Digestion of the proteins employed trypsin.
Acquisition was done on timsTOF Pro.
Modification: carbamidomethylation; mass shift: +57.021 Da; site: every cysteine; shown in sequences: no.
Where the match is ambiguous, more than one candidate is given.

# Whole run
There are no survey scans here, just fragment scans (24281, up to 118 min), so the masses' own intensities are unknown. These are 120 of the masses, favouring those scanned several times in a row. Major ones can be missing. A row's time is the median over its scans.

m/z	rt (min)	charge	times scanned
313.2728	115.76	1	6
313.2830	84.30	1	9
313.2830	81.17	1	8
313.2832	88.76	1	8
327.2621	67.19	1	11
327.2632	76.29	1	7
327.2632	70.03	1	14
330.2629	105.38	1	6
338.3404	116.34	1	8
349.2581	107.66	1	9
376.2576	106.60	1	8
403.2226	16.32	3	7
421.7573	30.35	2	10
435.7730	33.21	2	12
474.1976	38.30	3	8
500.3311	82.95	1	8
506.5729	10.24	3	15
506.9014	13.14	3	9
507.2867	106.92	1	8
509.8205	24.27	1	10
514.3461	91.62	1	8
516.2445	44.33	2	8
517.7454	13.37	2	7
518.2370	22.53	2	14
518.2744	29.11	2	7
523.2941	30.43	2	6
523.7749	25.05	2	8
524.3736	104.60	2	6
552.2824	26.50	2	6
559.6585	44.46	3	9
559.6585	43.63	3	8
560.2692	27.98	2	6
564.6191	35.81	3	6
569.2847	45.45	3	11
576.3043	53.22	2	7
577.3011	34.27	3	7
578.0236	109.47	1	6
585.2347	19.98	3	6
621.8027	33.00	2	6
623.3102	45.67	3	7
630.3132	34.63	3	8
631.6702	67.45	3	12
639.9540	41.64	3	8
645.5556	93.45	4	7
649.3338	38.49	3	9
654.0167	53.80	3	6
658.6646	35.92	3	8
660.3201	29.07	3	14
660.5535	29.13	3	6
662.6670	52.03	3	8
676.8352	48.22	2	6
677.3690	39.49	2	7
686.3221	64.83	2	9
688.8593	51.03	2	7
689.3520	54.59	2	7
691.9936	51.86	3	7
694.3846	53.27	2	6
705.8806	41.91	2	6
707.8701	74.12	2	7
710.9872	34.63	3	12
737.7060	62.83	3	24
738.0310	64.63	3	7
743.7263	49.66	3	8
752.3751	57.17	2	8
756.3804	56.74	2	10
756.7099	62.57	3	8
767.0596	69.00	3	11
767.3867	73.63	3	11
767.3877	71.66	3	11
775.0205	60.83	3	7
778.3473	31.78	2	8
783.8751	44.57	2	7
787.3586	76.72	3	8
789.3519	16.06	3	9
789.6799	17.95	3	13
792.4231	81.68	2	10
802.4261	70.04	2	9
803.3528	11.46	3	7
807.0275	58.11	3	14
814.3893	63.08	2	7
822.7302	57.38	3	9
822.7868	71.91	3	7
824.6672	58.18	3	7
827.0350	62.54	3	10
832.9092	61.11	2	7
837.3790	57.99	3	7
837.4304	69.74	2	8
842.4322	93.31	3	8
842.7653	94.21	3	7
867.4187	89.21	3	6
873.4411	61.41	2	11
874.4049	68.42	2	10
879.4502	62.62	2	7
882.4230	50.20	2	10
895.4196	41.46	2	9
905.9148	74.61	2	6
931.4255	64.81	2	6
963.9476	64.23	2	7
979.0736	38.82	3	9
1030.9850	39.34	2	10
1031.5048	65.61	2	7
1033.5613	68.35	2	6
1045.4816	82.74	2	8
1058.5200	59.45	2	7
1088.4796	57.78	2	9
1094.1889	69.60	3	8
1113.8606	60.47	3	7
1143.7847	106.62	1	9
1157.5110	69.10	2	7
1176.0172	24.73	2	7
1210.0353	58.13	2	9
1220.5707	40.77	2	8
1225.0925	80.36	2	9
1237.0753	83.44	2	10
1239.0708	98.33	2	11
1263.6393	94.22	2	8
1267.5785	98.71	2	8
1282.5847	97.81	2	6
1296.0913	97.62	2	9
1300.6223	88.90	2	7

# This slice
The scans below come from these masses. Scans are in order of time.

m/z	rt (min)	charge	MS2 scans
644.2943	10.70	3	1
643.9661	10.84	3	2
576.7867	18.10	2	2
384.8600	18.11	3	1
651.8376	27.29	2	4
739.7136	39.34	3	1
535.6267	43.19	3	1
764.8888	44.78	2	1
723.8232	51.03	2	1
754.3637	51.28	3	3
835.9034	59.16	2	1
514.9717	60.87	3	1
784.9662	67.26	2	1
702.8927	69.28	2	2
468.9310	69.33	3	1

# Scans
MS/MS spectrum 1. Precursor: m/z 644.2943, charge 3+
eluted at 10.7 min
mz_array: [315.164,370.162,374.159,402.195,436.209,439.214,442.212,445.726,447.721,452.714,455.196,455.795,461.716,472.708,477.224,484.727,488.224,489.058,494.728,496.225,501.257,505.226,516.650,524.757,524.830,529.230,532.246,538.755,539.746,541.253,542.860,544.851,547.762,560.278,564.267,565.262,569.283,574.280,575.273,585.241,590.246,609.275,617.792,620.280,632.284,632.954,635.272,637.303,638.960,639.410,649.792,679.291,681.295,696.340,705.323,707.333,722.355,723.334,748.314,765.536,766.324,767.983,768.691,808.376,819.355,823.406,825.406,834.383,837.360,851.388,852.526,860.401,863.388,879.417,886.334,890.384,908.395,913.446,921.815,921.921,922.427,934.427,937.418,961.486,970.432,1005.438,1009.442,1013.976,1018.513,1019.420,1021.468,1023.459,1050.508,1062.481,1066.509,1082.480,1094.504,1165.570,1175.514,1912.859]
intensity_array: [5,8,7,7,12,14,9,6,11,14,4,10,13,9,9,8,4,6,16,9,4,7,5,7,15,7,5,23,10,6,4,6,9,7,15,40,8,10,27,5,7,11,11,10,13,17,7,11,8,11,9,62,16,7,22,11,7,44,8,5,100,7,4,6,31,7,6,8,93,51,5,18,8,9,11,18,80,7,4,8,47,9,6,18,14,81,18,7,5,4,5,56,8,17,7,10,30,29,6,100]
Possible identities:
- SRAYSASQATAASN[+0.9840]GASSSR - firm, 99%
Peaks accounted for:
int(ATAA)	315.164
y4	436.209
b9-H2O++	452.714
b9++	461.716
y11-H2O++	496.225
y11++	505.226
b11-H2O++	538.755
b11++	547.762
y6	564.267
b5	565.262
b13-H2O++	617.792
y7	679.291
b7-H2O	705.323
b7	723.334
y8-H2O	748.314
y8	766.324
y9-H2O	819.355
y9	837.360
b8	851.388
y10-H2O	890.384
y10	908.395
b9	922.427
y11	1009.442
y12-H2O	1062.481
a11	1066.509
b11	1094.504

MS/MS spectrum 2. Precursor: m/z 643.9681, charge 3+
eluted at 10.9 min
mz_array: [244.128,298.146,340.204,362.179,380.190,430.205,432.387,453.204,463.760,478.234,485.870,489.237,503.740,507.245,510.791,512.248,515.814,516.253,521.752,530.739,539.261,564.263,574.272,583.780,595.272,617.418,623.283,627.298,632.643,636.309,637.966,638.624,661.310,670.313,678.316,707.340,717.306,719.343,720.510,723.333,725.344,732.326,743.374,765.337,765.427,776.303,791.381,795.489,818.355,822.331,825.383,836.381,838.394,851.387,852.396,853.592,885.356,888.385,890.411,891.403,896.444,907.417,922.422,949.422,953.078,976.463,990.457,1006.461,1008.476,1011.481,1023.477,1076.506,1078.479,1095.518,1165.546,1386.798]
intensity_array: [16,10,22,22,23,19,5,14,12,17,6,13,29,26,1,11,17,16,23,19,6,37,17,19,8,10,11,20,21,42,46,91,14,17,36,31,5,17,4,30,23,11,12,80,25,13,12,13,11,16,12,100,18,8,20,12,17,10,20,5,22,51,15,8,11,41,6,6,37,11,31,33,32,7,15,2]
Compared with scan 1, this peptide measures about 0.98 Da lighter. Shared peaks include scan 1's b7, b8, b9 and y6. Shifted by that mass: that scan's y7 to 678.316, y8 to 765.337, y9 to 836.381, y10 to 907.417, y11 to 1008.476.
Possible identities:
- SRAYSASQATAASNGASSSR - firm, 99%
Peaks accounted for:
int(ATA)	244.128
b3-NH3	298.146
b7++	362.179
b9-NH3++	453.204
b4	478.234
y5-H2O	489.237
b10-NH3++	503.740
y5	507.245
b10++	512.248
b11-NH3++	539.261
y6	564.263
b12-H2O++	574.272
y13-H2O++	595.272
b6	636.309
parent-H2O+++	637.966
y7	678.316
b7	723.333
y8	765.337
b17++	791.381
y9-H2O	818.355
y9	836.381
b8	851.387
y10-NH3	890.411
y10	907.417
b9	922.422
y11-H2O	990.457
b10-NH3	1006.461
y11	1008.476
b10	1023.477
b11-H2O	1076.506
b12	1165.546

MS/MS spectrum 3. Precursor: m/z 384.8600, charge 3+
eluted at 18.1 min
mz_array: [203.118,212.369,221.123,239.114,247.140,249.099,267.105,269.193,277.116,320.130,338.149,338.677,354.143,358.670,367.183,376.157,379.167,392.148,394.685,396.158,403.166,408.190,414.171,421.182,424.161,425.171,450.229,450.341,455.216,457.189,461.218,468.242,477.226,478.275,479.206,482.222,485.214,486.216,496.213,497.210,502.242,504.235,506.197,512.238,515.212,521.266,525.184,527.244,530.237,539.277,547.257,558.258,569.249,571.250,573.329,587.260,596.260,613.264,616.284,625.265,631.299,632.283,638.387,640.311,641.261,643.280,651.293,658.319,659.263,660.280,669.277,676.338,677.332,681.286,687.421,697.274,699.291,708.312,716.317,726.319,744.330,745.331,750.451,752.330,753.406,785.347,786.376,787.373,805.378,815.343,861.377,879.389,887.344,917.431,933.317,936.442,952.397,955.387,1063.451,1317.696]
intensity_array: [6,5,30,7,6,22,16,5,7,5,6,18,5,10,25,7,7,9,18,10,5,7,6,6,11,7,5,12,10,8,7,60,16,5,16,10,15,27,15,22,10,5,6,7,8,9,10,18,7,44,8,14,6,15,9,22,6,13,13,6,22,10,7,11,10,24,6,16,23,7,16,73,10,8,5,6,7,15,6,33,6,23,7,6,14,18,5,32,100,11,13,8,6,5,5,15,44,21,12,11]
Possible identities:
- VTFEHATGYK - firm, 99%
Peaks accounted for:
y6++	338.677
y7-NH3++	394.685
int(FEH)	414.171
y4-H2O	450.229
y4	468.242
b4	477.226
int(FEHA)	485.214
y5-H2O	521.266
y9++	527.244
y5	539.277
y6-H2O	658.319
y6	676.338
b7	786.376
y7-H2O	787.373
y7	805.378

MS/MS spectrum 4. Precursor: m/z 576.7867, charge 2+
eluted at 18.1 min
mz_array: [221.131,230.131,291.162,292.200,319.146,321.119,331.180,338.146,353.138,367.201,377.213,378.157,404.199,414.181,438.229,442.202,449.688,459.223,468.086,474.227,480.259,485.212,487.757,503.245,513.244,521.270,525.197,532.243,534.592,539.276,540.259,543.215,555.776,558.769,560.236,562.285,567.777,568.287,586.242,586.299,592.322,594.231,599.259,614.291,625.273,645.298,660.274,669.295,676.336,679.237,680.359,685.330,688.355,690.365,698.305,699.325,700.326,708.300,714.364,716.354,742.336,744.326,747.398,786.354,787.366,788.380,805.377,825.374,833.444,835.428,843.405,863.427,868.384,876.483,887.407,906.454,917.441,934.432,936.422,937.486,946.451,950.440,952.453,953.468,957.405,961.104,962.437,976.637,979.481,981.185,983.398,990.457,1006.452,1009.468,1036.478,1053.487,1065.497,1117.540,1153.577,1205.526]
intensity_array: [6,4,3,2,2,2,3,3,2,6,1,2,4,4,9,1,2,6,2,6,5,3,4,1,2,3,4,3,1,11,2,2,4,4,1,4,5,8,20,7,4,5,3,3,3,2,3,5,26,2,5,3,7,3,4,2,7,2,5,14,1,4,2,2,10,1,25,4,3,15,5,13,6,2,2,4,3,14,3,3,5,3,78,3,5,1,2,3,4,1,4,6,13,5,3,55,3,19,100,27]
The same neutral mass as scan 3, at another charge and at about the same time. The peaks in common include scan 3's y5, y6 and y7.
Possible identities:
- VTFEHATGYK - firm, 99%
Peaks accounted for:
int(EHA)	338.146
y3	367.201
b4-H2O	459.223
int(FEHA)	485.212
y5-H2O	521.270
y5	539.276
parent-H2O++	567.777
a5	586.299
b5	614.291
y6	676.336
b6	685.330
y7-H2O	787.366
y7	805.377
b8-H2O	825.374
b8	843.405
y8-H2O	934.432
y8	952.453
b9	1006.452
y9-NH3	1036.478
y9	1053.487

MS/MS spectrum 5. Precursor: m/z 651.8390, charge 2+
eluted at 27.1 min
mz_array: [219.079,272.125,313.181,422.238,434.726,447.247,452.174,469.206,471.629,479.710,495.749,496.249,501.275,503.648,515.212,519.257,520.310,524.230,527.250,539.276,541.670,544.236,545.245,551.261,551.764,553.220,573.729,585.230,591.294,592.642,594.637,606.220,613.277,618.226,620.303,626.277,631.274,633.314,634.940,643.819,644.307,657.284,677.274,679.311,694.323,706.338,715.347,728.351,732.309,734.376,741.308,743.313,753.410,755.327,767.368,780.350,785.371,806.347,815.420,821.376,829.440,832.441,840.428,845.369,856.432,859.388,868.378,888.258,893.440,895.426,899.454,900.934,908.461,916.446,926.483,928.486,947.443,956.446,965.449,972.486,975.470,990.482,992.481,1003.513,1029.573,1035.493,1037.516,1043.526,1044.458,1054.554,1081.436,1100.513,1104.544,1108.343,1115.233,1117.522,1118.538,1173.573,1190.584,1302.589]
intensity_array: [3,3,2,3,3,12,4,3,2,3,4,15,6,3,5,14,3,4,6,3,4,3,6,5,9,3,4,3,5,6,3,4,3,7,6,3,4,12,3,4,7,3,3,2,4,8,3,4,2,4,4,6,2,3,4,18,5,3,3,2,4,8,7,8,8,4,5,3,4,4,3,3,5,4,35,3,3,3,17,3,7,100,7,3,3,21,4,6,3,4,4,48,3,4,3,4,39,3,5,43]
Possible identities:
- IAQPIM[+15.9949]DASVNK - firm, 99%
Peaks accounted for:
b3	313.181
y4	447.247
y9++	495.749
y5-NH3	501.275
int(PIM[+15.9949]DA)	544.236
y10-NH3++	551.261
int(PIM[+15.9949]DAS)	631.274
y6	633.314
b7-H2O	767.368
y7	780.350
b7	785.371
b8	856.432
y8	893.440
y9-CH4SO	926.483
y9-H2O	972.486
y9	990.482
y10-H2O	1100.513
y10	1118.538

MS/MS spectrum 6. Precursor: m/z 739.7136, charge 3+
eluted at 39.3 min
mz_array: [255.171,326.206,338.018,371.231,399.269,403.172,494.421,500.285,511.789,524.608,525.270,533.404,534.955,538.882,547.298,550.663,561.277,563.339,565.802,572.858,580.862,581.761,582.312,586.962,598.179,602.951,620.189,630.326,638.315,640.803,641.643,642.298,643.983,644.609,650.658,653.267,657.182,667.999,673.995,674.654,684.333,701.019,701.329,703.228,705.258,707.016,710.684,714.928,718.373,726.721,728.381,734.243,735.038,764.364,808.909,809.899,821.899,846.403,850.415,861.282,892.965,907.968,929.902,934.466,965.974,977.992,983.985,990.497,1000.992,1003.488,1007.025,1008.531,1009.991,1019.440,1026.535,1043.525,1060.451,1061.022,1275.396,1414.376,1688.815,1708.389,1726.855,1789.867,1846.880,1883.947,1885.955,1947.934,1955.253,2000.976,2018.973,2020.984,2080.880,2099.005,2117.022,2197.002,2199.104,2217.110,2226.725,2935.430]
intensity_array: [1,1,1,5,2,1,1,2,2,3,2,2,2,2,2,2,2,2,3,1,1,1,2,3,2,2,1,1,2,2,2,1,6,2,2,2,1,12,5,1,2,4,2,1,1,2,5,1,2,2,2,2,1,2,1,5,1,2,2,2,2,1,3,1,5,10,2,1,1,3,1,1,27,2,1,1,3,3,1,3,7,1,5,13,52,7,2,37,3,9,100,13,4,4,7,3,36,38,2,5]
Possible identities:
- VVATGTATLM[+15.9949]VDRRPTEPTDA - good, 90%
Peaks accounted for:
b4	371.231
parent-CH4SO+++	718.373
b17++	907.968
y18-NH3++	965.974
y19-CH4SO++	977.992
y19-H2O++	1000.992
b19++	1007.025
y19++	1009.991
y15	1688.815
y16	1789.867
y17	1846.880
y18-CH4SO	1883.947
y18	1947.934
y19-H2O	2000.976
y19	2018.973
parent	2217.110

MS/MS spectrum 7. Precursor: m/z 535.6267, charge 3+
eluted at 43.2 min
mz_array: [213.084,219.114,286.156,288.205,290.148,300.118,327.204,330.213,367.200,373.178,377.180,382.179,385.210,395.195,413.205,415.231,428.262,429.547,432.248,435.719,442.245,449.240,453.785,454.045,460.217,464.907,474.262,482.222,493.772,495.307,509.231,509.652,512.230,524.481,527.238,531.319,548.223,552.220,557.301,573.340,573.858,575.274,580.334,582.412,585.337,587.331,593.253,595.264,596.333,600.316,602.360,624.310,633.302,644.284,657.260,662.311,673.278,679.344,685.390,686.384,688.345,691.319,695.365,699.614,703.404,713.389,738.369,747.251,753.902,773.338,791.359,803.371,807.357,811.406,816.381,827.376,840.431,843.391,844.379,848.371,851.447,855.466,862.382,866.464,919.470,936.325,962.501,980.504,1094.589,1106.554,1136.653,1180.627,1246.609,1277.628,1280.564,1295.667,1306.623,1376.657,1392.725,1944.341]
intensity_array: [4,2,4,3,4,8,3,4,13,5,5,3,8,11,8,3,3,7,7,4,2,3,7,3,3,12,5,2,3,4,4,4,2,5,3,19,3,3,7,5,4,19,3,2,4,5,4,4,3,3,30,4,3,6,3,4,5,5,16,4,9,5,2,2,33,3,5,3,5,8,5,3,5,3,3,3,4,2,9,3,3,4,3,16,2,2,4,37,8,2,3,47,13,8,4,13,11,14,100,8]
Possible identities:
- VLPDSINYTAVERK - firm, 99%
Peaks accounted for:
int(PD)	213.084
int(PDS)	300.118
y3-NH3	415.231
y3	432.248
y12+++	464.907
int(PDSIN)	527.238
y4	531.319
y5-NH3	585.337
y5	602.360
y6-H2O	685.390
y6-NH3	686.384
y12-NH3++	688.345
y6	703.404
y7	866.464
y8-H2O	962.501
y8	980.504
y10	1180.627
y11-H2O	1277.628
y11	1295.667
y12	1392.725

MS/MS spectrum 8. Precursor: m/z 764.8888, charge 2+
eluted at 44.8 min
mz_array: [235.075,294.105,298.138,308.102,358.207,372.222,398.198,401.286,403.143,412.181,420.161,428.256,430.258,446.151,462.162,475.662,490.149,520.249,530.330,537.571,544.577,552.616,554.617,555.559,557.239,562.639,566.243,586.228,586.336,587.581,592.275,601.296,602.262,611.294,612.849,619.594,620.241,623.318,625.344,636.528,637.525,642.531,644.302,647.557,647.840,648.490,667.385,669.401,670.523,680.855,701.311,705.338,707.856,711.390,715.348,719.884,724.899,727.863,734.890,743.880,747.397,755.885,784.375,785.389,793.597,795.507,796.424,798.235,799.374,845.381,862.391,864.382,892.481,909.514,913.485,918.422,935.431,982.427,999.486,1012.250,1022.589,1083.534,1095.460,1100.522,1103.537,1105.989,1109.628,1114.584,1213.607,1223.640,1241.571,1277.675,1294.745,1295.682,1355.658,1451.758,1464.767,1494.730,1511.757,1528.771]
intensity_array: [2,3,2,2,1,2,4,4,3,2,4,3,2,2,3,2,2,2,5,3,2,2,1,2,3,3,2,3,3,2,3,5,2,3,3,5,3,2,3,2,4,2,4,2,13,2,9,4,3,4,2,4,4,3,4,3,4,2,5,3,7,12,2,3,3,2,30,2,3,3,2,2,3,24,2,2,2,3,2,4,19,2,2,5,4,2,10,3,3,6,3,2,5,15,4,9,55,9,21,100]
Possible identities:
- SM[+15.9949]ANSLIEHELIR - firm, 99%
Peaks accounted for:
b2	235.075
y3	401.286
b4	420.161
y4	530.330
b6-H2O	602.262
y5	667.385
b7-H2O	715.348
parent-H2O++	755.885
y6	796.424
b8-NH3	845.381
b8	862.391
y7-NH3	892.481
y7	909.514
b9-NH3	982.427
y8	1022.589
y9	1109.628
b11	1241.571
y11-NH3	1277.675
parent	1528.771

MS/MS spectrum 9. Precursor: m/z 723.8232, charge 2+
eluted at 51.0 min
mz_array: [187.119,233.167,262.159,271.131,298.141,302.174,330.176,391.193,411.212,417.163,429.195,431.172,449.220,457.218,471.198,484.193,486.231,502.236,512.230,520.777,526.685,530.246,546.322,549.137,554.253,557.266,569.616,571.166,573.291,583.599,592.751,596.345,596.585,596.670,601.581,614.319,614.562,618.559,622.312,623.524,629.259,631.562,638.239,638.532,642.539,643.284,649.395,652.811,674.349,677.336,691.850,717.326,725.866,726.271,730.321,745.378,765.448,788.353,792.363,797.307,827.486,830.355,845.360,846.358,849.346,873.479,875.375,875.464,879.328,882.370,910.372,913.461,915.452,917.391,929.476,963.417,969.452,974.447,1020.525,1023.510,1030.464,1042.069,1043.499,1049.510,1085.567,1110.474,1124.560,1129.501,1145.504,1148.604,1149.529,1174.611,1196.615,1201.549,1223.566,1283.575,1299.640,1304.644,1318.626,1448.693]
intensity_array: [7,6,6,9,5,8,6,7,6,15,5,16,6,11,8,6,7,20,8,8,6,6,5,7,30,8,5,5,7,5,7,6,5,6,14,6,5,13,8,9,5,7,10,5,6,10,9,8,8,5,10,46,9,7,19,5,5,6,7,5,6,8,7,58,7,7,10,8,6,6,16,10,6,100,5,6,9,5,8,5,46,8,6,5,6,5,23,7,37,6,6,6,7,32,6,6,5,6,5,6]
Possible identities:
- SDVDLAEYYESR - firm, 99%
Peaks accounted for:
y3	391.193
b4	417.163
int(DLAE)	429.195
b5-H2O	512.230
b5	530.246
y4	554.253
y5	717.326
b7	730.321
y6	846.358
b8-H2O	875.375
y7	917.391
y8	1030.464
y9	1145.504

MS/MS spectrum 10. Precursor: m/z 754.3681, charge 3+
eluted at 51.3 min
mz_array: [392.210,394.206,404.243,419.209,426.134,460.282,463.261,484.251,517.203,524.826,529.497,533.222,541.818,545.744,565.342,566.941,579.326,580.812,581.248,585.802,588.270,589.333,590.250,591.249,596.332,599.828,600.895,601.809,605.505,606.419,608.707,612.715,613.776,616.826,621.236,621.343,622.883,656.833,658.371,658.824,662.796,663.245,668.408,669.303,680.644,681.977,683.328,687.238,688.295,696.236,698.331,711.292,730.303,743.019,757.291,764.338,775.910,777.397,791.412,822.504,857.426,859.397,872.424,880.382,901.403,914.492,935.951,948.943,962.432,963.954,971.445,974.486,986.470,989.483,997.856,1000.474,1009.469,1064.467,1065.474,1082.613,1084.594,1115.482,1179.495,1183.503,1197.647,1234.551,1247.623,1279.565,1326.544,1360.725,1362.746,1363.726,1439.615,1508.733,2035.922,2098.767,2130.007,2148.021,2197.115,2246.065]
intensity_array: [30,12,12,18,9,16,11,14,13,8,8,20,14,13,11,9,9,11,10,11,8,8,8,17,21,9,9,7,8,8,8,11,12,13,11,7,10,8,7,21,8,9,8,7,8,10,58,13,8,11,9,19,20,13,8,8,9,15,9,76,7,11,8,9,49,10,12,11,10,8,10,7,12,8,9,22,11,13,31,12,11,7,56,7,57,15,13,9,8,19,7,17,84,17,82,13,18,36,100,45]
Possible identities:
- ILIKPGAEPYDYM[+15.9949]AYQTGSK - good, 90%
Peaks accounted for:
y4	392.210
int(DYM[+15.9949])	426.134
b9++	460.282
b10++	541.818
y10-H2O++	581.248
y10++	590.250
y6	683.328
b8	822.504
y8	901.403
y9-CH4SO	1000.474
y18-NH3++	1009.469
y9	1064.467
b10	1082.613
y10	1179.495
b11	1197.647
y12	1439.615
y19-H2O	2130.007
y19	2148.021

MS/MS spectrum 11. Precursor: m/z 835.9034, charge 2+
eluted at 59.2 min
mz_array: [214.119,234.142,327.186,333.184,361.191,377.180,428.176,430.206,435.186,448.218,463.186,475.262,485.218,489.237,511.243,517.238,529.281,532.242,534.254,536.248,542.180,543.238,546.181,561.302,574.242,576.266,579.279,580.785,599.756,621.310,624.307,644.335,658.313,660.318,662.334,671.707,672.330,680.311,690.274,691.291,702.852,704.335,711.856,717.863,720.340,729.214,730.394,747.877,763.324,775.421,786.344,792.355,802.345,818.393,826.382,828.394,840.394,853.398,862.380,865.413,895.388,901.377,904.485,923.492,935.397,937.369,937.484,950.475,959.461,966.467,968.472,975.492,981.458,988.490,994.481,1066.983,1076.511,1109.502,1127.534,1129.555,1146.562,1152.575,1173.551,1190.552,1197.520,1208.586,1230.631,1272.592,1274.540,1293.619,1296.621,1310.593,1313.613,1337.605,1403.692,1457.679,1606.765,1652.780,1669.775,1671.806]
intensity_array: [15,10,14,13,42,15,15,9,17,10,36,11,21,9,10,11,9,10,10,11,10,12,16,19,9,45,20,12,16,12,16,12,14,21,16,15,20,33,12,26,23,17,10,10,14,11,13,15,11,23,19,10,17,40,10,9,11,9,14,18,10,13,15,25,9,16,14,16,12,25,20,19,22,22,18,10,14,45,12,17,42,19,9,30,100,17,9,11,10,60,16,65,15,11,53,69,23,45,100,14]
Possible identities:
- NVFISEYIEGSGNNK - firm, 99%
Peaks accounted for:
b2	214.119
a3	333.184
b3	361.191
b5	561.302
y6	576.266
b6-H2O	672.330
y13-H2O++	720.340
y8	818.393
b7	853.398
y9	981.458
b10	1152.575
y11	1197.520
y12-NH3	1293.619
b12	1296.621
y12	1310.593
y13	1457.679

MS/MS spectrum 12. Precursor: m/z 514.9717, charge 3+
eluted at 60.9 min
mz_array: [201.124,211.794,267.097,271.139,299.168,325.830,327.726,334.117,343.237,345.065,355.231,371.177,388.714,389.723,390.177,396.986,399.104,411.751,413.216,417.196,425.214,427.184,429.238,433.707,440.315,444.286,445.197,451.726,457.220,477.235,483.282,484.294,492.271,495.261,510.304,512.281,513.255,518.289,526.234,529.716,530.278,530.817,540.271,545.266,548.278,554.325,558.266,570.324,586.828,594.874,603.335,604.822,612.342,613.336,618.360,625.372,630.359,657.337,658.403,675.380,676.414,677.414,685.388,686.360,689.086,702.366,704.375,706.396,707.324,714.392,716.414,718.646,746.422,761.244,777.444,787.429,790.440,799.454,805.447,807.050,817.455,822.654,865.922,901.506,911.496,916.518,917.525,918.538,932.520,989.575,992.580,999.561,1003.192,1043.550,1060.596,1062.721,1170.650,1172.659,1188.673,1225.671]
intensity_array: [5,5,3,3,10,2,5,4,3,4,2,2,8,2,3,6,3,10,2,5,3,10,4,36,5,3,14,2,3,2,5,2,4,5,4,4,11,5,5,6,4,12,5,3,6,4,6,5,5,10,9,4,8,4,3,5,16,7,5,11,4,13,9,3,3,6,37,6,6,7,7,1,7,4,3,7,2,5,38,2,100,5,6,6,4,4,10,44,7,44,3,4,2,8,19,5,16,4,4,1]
Possible identities:
- LAVAQAAIEYIRPK - firm, 99%
Peaks accounted for:
int(AQA)	271.139
int(VAQ)	299.168
b4	355.231
int(AIEY)	477.235
y9++	530.817
b6	554.325
b7	625.372
y11++	630.359
y5	676.414
y13-H2O++	706.396
y6	805.447
y7-NH3	901.506
y7	918.538
y8	989.575
y9	1060.596
y10-H2O	1170.650
y10	1188.673

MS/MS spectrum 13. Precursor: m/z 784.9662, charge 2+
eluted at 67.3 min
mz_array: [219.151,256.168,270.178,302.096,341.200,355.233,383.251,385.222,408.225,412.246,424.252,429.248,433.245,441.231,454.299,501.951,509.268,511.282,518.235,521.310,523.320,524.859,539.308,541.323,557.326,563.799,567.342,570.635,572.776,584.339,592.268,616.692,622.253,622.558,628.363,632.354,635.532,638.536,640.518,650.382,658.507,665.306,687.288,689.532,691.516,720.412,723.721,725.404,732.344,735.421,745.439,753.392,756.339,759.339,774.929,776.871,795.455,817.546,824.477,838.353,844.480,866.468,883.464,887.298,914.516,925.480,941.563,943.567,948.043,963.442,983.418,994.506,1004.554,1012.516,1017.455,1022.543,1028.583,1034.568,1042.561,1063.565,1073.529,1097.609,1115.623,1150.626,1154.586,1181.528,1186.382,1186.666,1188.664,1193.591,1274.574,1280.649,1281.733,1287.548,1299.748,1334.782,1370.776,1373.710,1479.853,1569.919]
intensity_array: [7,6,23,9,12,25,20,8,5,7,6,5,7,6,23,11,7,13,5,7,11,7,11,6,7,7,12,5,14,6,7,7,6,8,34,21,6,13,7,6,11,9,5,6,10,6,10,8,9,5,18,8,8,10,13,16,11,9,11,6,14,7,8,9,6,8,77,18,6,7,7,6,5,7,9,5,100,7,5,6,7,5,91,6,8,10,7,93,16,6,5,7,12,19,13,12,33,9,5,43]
Possible identities:
- VVALASSPVISEGLVK - firm, 99%
Peaks accounted for:
b3	270.178
int(VALA)	355.233
b5	454.299
b6-H2O	523.320
b6	541.323
b7	628.363
y6	632.354
y13++	650.382
b8	725.404
y15++	735.421
y7	745.439
b9	824.477
y9	941.563
y10	1028.583
y11-H2O	1097.609
y11	1115.623
y12	1186.666
y13-H2O	1281.733
y13	1299.748
y14	1370.776

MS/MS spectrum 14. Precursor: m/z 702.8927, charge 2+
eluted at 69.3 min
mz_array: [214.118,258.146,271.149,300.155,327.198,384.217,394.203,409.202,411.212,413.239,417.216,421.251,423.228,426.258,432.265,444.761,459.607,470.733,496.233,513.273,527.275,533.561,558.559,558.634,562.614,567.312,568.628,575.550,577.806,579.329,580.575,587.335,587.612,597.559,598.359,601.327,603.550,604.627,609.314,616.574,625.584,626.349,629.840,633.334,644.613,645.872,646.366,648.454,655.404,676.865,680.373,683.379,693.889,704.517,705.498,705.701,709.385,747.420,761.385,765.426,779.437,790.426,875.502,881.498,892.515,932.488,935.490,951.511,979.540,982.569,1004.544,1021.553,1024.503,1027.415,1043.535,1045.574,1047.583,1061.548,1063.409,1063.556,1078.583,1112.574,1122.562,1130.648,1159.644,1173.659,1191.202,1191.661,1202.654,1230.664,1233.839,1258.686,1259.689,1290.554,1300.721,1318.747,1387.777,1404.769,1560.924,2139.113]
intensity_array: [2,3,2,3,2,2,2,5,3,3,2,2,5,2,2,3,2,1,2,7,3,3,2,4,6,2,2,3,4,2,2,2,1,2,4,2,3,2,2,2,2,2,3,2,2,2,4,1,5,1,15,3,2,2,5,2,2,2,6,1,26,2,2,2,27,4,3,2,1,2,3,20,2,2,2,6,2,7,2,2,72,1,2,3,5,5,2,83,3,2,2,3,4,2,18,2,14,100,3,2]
Possible identities:
- NVIGEIVTRFEK - firm, 99%
Peaks accounted for:
b2	214.118
y2-H2O	258.146
int(IGE)	300.155
b3	327.198
b4	384.217
int(IGEI)	413.239
y3	423.228
b5-NH3	496.233
b5	513.273
y4	579.329
y10-H2O++	587.335
b6-NH3	609.314
b6	626.349
b11++	629.840
y11++	645.872
y5	680.373
parent-H2O++	693.889
y6	779.437
y7-NH3	875.502
y7	892.515
b9	982.569
y8-NH3	1004.544
y8	1021.553
y9-NH3	1061.548
y9	1078.583
y10-H2O	1173.659
y10	1191.661
b11	1258.686
b11 isotope	1259.689

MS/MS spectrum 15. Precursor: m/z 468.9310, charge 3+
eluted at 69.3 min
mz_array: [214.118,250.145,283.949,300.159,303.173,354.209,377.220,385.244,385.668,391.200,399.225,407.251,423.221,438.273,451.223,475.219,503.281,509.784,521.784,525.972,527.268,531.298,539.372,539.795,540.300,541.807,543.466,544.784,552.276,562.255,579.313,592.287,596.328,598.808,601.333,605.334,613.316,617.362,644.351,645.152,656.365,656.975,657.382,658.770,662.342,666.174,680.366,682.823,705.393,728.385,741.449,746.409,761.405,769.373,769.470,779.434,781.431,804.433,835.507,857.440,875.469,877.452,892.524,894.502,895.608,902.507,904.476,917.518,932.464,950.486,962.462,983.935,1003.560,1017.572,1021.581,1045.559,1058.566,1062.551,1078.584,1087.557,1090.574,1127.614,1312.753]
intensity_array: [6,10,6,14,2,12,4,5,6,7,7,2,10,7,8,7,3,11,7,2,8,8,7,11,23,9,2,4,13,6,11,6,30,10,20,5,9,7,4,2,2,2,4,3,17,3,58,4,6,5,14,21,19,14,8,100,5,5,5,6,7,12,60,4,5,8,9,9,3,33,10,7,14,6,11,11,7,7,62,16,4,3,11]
Same neutral mass as scan 14, in a different charge state and at about the same time. The peaks in common include scan 14's b2, y3, y5, y6, y7 and y9.
Possible identities:
- NVIGEIVTRFEK - firm, 99%
Peaks accounted for:
b2	214.118
int(VIGE)	399.225
y3	423.221
y9++	539.795
y4	579.313
y10++	596.328
y5	680.366
y6	779.434
y7	892.524
y8-H2O	1003.560
y8	1021.581
y9	1078.584

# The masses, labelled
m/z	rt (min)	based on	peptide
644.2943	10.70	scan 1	SRAYSASQATAASN[+0.9840]GASSSR
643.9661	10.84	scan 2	SRAYSASQATAASNGASSSR
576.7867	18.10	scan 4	VTFEHATGYK
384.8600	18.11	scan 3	VTFEHATGYK
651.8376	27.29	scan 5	IAQPIM[+15.9949]DASVNK
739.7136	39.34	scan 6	VVATGTATLM[+15.9949]VDRRPTEPTDA
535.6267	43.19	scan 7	VLPDSINYTAVERK
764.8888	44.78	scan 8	SM[+15.9949]ANSLIEHELIR
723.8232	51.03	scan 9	SDVDLAEYYESR
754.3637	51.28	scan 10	ILIKPGAEPYDYM[+15.9949]AYQTGSK
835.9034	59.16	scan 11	NVFISEYIEGSGNNK
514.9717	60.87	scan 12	LAVAQAAIEYIRPK
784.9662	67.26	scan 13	VVALASSPVISEGLVK
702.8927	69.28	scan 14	NVIGEIVTRFEK
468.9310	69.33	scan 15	NVIGEIVTRFEK